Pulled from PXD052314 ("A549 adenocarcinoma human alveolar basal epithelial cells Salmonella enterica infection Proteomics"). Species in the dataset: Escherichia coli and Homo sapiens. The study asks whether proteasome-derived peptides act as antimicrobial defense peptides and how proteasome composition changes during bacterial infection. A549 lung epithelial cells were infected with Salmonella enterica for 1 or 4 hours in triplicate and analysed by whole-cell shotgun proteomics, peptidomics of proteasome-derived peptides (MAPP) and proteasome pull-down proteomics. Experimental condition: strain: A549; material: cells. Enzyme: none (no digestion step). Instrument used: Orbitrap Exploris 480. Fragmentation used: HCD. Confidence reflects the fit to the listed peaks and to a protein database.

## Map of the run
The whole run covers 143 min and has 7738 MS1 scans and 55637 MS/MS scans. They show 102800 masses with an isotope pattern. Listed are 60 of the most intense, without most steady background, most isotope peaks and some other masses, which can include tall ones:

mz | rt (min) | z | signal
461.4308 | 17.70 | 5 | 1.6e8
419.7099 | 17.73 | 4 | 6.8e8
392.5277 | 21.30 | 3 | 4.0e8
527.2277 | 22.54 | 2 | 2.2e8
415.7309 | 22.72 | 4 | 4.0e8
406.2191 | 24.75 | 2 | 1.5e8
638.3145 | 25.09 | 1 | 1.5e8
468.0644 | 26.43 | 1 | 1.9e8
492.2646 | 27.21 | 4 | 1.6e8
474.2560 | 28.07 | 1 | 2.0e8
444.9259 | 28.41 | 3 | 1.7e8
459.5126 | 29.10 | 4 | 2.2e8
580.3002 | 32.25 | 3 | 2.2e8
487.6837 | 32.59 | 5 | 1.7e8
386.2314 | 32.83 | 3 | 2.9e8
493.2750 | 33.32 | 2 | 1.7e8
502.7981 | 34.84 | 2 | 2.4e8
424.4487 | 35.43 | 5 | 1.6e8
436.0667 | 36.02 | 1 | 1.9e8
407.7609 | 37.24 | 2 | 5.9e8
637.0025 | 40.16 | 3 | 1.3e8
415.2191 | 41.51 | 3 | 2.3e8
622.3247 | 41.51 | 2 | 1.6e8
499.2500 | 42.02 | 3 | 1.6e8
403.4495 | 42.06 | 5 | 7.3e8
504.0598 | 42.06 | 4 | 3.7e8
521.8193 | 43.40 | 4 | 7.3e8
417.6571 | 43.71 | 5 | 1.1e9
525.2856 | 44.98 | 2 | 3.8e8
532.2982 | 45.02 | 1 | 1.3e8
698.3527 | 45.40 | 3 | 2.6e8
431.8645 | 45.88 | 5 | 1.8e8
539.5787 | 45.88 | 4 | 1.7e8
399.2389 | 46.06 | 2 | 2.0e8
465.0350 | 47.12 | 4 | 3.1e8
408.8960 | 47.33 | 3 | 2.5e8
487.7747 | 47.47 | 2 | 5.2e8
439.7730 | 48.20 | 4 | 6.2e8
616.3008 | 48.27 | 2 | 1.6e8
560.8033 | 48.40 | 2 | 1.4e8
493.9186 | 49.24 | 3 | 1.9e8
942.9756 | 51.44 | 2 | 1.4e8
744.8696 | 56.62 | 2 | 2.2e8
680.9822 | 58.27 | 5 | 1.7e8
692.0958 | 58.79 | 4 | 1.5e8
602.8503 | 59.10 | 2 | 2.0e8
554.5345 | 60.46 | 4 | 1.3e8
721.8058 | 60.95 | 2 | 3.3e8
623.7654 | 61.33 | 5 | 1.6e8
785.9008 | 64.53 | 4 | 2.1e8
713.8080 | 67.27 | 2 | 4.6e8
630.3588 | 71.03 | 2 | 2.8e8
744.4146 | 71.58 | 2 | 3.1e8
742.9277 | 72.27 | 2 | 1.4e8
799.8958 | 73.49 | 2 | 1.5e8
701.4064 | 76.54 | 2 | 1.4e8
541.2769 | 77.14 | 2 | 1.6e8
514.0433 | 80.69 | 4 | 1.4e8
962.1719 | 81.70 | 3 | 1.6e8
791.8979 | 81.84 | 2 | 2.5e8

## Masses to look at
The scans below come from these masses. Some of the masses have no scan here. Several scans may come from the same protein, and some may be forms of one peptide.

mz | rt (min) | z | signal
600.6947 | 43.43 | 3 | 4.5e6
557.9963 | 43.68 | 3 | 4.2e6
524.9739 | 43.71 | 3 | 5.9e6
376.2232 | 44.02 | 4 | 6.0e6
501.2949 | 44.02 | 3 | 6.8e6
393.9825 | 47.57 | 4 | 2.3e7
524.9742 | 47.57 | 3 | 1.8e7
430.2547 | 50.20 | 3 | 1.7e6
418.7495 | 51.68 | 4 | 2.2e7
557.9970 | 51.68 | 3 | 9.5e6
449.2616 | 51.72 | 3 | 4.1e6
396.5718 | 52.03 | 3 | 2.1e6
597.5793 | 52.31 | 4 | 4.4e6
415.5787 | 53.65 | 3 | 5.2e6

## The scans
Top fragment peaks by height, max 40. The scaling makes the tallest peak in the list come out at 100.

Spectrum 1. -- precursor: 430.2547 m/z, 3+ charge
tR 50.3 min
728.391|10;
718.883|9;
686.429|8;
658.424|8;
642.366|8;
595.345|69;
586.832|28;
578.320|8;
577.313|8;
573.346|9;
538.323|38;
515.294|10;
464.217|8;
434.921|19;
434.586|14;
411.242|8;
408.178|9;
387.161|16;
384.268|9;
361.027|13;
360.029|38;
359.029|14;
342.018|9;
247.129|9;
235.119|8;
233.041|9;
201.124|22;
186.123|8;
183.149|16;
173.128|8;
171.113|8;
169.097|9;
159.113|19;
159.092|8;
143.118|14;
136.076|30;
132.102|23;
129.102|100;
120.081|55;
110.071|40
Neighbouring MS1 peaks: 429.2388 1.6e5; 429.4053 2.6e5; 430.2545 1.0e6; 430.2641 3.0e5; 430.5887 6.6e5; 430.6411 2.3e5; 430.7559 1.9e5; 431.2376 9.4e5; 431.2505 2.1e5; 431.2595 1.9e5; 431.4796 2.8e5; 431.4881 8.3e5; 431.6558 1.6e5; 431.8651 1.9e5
Peak labels: 120.081 -> Imm-F; 186.123 -> a2; 201.124 -> y2-18; 538.323 -> y10^2; 586.832 -> y11-17^2; 595.345 -> y11^2; 658.424 -> y6
Proposed sequence: VNGFGRIGRLVT, 80%

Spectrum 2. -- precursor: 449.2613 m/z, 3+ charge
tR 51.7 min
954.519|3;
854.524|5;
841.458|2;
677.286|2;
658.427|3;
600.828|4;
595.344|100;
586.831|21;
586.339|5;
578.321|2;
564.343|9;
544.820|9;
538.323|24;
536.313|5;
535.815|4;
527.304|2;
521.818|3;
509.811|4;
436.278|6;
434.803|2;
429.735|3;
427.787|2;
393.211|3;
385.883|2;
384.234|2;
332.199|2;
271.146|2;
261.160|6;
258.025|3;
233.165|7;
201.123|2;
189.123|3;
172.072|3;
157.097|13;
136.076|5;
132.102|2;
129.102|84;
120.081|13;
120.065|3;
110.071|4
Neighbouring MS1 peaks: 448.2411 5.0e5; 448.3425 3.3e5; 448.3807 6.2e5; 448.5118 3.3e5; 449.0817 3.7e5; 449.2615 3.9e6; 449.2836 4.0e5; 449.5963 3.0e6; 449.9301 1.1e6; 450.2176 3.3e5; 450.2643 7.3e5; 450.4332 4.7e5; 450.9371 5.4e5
Peak labels: 120.065 -> y1; 120.081 -> Imm-F; 129.102 -> a2; 157.097 -> b2; 172.072 -> internal NG; 201.123 -> y2-18; 384.234 -> internal GRIG; 429.735 -> b9^2; 436.278 -> y8^2; 509.811 -> y9^2; 538.323 -> y10^2; 586.339 -> y11-18^2; 586.831 -> y11-17^2; 595.344 -> y11^2; 658.427 -> y6; 854.524 -> y8-17
Proposed sequence: GVNGFGRIGRLVT, 99%

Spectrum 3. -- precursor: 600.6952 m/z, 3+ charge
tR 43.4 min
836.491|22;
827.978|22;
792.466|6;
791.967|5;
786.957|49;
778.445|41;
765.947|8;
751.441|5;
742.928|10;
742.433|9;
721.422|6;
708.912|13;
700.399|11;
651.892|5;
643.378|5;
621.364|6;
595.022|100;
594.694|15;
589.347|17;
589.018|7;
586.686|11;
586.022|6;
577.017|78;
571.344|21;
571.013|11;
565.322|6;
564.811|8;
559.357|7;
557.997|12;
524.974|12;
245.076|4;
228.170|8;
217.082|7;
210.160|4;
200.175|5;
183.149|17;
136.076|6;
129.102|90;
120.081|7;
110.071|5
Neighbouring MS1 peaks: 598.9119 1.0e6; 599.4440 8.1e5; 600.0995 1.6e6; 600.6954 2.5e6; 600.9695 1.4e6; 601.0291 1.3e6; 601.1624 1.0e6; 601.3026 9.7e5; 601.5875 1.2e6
Peak labels: 120.081 -> Imm-F; 200.175 -> a2; 210.160 -> b2-18; 228.170 -> b2; 524.974 -> y15^3; 557.997 -> y16^3; 559.357 -> y5; 594.694 -> precursor-18^3; 595.022 -> precursor-17^3; 621.364 -> b12^2; 643.378 -> y12-17^2; 651.892 -> y12^2; 700.399 -> y13-17^2; 708.912 -> y13^2; 778.445 -> y15-17^2; 786.957 -> y15^2; 827.978 -> y16-17^2; 836.491 -> y16^2
Proposed sequence: KVGVNGFGRIGRLVTRA, 90%

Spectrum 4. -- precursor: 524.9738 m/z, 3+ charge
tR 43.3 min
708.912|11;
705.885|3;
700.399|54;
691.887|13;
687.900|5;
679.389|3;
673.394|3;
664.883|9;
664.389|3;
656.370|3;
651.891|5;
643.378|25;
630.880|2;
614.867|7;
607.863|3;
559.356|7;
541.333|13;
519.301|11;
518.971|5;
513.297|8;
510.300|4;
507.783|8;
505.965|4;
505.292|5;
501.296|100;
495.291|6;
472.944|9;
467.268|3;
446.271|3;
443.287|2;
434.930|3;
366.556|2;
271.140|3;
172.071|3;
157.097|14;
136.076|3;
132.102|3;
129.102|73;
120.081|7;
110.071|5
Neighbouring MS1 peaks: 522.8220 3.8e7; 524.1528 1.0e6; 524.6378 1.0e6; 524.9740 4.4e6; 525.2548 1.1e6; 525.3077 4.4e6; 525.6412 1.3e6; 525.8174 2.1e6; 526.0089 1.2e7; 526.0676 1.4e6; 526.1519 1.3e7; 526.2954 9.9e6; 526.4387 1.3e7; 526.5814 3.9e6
Relative to scan 2, this peptide measures about 227.14 Da heavier. Shared peaks include that scan's b2. Moved by the same mass, divided by the ion's charge: that scan's y10^2 to 651.891 (y12^2 here), y11^2 to 708.912 (y13^2 here).
Peak labels: 120.081 -> Imm-F; 129.102 -> a2; 157.097 -> b2; 172.071 -> internal NG; 271.140 -> b3; 434.930 -> y12^3; 443.287 -> y8^2; 446.271 -> y4; 472.944 -> y13^3; 505.965 -> y14^3; 507.783 -> b10^2; 518.971 -> precursor-18^3; 519.301 -> precursor-17^3; 541.333 -> y10-17^2; 559.356 -> y5; 614.867 -> y11-17^2; 643.378 -> y12-17^2; 651.891 -> y12^2; 664.389 -> b13^2; 700.399 -> y13-17^2; 708.912 -> y13^2
Proposed sequence: GVNGFGRIGRLVTRA, 90%

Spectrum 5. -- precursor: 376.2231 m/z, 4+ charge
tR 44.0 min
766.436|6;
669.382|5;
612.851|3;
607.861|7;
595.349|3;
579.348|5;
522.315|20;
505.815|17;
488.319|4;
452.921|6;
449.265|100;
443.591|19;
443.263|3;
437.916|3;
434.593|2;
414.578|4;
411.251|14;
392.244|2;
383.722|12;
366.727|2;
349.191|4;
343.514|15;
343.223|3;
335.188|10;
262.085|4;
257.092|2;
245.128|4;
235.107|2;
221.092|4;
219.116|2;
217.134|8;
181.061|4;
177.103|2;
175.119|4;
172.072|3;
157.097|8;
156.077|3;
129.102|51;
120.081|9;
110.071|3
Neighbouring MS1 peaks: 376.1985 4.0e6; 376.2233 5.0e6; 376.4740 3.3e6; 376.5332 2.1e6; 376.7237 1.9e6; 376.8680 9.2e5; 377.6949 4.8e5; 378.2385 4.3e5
Relative to scan 4, the neutral mass is about 71.04 Da lighter. Recurring here: that scan's b2. Shifted by that mass, divided by the ion's charge: scan 4's y5 to 488.319 (y4 here), y12^3 to 411.251 (y11^3 here), y13^3 to 449.265 (y12^3 here).
Peak labels: 120.081 -> Imm-F; 129.102 -> a2; 157.097 -> b2; 172.072 -> internal NG; 175.119 -> y1; 343.223 -> y9^3; 392.244 -> y10^3; 411.251 -> y11^3; 443.263 -> b13^3; 449.265 -> y12^3; 488.319 -> y4; 505.815 -> y9-17^2; 579.348 -> y10-17^2; 607.861 -> y11-17^2
Proposed sequence: GVNGFGRIGRLVTR, 90%

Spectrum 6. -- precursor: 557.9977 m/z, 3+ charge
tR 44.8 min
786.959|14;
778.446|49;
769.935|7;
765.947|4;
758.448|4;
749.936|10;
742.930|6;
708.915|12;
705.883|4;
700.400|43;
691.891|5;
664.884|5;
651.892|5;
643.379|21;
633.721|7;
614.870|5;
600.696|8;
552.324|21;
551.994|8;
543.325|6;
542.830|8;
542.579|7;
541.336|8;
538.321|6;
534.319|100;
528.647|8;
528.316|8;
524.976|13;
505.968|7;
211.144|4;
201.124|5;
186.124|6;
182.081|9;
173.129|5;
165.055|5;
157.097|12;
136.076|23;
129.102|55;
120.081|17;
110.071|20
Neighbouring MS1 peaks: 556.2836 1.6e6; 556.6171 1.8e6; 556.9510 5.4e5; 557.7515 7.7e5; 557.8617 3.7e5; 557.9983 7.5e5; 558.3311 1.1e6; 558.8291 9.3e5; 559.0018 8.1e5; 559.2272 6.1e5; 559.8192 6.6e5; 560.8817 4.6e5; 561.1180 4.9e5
Relative to scan 4, the neutral mass is about 99.07 Da heavier. The peaks in common include that scan's y12^2, y13^2 and y14^3.
Peak labels: 120.081 -> Imm-F; 129.102 -> a2; 157.097 -> b2; 173.129 -> internal VT-28; 201.124 -> internal VT; 505.968 -> y14^3; 524.976 -> y15^3; 551.994 -> precursor-18^3; 552.324 -> precursor-17^3; 614.870 -> y11-17^2; 643.379 -> y12-17^2; 651.892 -> y12^2; 700.400 -> y13-17^2; 708.915 -> y13^2; 749.936 -> y14-17^2; 758.448 -> y14^2; 778.446 -> y15-17^2; 786.959 -> y15^2
Proposed sequence: VGVNGFGRIGRLVTRA, 90%

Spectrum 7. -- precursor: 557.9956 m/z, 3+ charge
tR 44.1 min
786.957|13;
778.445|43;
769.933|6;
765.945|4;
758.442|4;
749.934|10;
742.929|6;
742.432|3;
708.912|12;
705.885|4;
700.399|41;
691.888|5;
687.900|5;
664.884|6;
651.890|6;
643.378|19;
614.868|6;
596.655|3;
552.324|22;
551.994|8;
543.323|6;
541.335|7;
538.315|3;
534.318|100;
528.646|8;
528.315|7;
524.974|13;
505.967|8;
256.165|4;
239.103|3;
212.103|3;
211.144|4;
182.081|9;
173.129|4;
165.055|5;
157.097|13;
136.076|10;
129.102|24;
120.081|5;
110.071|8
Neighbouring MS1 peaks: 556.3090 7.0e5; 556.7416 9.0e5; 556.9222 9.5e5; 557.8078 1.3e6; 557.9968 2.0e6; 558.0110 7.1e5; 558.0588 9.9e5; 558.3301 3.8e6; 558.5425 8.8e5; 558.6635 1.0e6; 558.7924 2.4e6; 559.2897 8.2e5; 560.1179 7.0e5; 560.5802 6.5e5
Same precursor as scan 6. Shared peaks include that scan's b2, y12^2, y13^2, y14^2, y14^3, y15^2 and y15^3.
Peak labels: 120.081 -> Imm-F; 129.102 -> a2; 157.097 -> b2; 256.165 -> b3; 505.967 -> y14^3; 524.974 -> y15^3; 551.994 -> precursor-18^3; 552.324 -> precursor-17^3; 614.868 -> y11-17^2; 643.378 -> y12-17^2; 651.890 -> y12^2; 700.399 -> y13-17^2; 708.912 -> y13^2; 749.934 -> y14-17^2; 758.442 -> y14^2; 778.445 -> y15-17^2; 786.957 -> y15^2
Proposed sequence: VGVNGFGRIGRLVTRA, 90%

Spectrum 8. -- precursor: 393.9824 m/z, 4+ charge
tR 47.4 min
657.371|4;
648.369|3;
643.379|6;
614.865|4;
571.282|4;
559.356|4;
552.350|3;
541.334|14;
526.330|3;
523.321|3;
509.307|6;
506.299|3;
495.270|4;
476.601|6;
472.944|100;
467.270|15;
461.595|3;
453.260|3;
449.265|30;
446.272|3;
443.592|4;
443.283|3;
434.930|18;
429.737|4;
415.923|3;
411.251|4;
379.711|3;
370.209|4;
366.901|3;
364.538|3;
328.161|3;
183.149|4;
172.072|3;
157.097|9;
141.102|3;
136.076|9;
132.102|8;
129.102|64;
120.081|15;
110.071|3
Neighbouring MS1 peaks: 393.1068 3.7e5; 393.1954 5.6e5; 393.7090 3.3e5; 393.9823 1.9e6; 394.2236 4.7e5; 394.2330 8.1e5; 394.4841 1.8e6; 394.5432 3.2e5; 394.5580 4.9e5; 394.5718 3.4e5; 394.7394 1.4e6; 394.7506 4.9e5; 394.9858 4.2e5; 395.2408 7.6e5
The same neutral mass as scan 4, in a different charge state, but 4 min later. The peaks in common include that scan's b2, y4, y5, y8^2, y12^3 and y13^3.
Peak labels: 120.081 -> Imm-F; 129.102 -> a2; 157.097 -> b2; 172.072 -> internal NG; 328.161 -> b4; 366.901 -> y10^3; 415.923 -> y11^3; 429.737 -> b9^2; 434.930 -> y12^3; 443.283 -> y8^2; 446.272 -> y4; 472.944 -> y13^3; 541.334 -> y10-17^2; 559.356 -> y5; 614.865 -> y11-17^2; 643.379 -> y12-17^2
Proposed sequence: GVNGFGRIGRLVTRA, 99%

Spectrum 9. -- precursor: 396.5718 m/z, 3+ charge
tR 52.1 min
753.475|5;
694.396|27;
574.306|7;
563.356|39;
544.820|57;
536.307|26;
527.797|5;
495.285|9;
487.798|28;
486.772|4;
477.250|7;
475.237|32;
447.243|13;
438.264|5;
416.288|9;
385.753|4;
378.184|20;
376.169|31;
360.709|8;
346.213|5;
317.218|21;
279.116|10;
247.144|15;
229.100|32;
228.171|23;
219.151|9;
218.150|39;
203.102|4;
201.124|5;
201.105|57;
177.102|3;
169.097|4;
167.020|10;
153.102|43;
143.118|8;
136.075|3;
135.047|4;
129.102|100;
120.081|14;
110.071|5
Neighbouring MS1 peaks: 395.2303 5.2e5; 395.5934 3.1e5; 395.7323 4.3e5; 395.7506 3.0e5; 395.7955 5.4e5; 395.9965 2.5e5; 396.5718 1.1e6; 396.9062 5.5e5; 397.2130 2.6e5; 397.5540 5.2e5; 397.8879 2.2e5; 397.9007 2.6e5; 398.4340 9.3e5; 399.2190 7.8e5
Peak labels: 120.081 -> Imm-F; 385.753 -> y7^2; 475.237 -> b5; 487.798 -> y9^2; 536.307 -> y10-17^2; 544.820 -> y10^2; 753.475 -> y7-17
Proposed sequence: VNGFGRIGRLV, 90%

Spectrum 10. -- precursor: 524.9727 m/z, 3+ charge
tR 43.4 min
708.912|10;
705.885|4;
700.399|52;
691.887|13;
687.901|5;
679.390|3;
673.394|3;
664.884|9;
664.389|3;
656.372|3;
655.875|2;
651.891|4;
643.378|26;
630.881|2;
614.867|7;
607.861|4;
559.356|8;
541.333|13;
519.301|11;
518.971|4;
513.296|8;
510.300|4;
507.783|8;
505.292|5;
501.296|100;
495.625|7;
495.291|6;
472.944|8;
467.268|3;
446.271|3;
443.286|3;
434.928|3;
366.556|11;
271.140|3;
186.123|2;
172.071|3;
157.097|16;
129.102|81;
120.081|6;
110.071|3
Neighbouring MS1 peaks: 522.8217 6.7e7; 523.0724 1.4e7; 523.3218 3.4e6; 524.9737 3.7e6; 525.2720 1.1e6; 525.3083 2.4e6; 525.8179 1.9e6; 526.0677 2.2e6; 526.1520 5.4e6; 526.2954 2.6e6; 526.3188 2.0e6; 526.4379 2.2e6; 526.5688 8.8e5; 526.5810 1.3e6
The same precursor as scan 4 and at about the same time. Shared peaks include that scan's b13^2, y4, y5, y8^2, y12^2, y12^3, y13^2 and y13^3.
Peak labels: 120.081 -> Imm-F; 129.102 -> a2; 157.097 -> b2; 172.071 -> internal NG; 271.140 -> b3; 434.928 -> y12^3; 443.286 -> y8^2; 446.271 -> y4; 472.944 -> y13^3; 507.783 -> b10^2; 518.971 -> precursor-18^3; 519.301 -> precursor-17^3; 541.333 -> y10-17^2; 559.356 -> y5; 614.867 -> y11-17^2; 643.378 -> y12-17^2; 651.891 -> y12^2; 655.875 -> b13-17^2; 656.372 -> b13-17^2 isotope; 664.389 -> b13^2; 700.399 -> y13-17^2; 708.912 -> y13^2
Proposed sequence: GVNGFGRIGRLVTRA, 90%

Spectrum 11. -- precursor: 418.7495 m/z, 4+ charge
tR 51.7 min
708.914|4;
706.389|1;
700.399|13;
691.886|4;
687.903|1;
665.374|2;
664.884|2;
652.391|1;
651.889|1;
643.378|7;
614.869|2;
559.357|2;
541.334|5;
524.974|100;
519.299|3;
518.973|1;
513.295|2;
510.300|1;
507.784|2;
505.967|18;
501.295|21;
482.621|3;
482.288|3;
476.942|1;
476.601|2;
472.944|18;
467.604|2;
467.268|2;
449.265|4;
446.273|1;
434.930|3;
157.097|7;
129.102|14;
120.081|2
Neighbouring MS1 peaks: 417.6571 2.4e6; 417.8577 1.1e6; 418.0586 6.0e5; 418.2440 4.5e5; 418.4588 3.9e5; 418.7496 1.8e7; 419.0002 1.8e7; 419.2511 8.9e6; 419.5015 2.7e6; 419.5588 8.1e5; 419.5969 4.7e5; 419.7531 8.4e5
Same neutral mass as scan 6, in a different charge state, but 7 min later. Recurring here: scan 6's b2, y12^2, y13^2, y14^3 and y15^3.
Peak labels: 120.081 -> Imm-F; 129.102 -> a2; 157.097 -> b2; 434.930 -> y12^3; 446.273 -> y4; 472.944 -> y13^3; 505.967 -> y14^3; 524.974 -> y15^3; 541.334 -> y10-17^2; 559.357 -> y5; 614.869 -> y11-17^2; 643.378 -> y12-17^2; 651.889 -> y12^2; 652.391 -> y12^2 isotope; 700.399 -> y13-17^2; 708.914 -> y13^2
Proposed sequence: VGVNGFGRIGRLVTRA, 90%

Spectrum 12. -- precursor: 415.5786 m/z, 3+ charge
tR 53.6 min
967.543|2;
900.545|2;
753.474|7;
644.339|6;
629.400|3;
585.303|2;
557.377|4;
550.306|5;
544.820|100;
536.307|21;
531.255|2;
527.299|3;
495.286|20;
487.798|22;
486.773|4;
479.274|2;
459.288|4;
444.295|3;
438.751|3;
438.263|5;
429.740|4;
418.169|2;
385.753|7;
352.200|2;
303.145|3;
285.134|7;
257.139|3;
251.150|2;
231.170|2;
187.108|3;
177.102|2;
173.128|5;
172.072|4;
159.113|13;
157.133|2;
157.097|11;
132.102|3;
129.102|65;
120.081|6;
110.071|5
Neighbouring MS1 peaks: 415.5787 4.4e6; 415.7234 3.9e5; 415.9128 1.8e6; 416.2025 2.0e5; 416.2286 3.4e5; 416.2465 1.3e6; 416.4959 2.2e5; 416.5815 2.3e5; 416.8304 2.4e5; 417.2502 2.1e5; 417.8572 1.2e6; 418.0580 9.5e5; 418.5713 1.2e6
Compared with scan 9, this peptide measures about 57.02 Da heavier. Recurring here: that scan's y7^2, y9^2 and y10^2.
Peak labels: 120.081 -> Imm-F; 129.102 -> a2; 157.097 -> b2; 172.072 -> internal NG; 231.170 -> y2; 385.753 -> y7^2; 444.295 -> y4; 459.288 -> y8^2; 487.798 -> y9^2; 536.307 -> y10-17^2; 544.820 -> y10^2; 557.377 -> y5; 753.474 -> y7-17; 900.545 -> y8-17
Proposed sequence: GVNGFGRIGRLV, 99%

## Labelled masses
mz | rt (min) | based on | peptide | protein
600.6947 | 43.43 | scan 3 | KVGVNGFGRIGRLVTRA | GAPDH
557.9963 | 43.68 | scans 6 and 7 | VGVNGFGRIGRLVTRA | GAPDH
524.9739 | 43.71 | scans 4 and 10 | GVNGFGRIGRLVTRA | GAPDH
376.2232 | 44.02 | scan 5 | GVNGFGRIGRLVTR | GAPDH
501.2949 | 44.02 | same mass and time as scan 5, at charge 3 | GVNGFGRIGRLVTR | GAPDH
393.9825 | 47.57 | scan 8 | GVNGFGRIGRLVTRA | GAPDH
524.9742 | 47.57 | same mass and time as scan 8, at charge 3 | GVNGFGRIGRLVTRA | GAPDH
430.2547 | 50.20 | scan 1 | VNGFGRIGRLVT (uncertain) | GAPDH, if the peptide is right
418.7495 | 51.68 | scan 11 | VGVNGFGRIGRLVTRA | GAPDH
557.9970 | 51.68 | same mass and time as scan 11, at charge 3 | VGVNGFGRIGRLVTRA | GAPDH
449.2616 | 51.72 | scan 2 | GVNGFGRIGRLVT | GAPDH
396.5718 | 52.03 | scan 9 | VNGFGRIGRLV | GAPDH
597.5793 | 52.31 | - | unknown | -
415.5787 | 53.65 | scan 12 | GVNGFGRIGRLV | GAPDH

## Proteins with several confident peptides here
- Scans 2, 3, 4, 5, 6, 7, 8, 9, 10, 11 and 12: 7 peptides of Glyceraldehyde-3-phosphate dehydrogenase (GAPDH, P04406). These scans cover residues 5-21 of its 335 residues. Scan 1 may belong here too.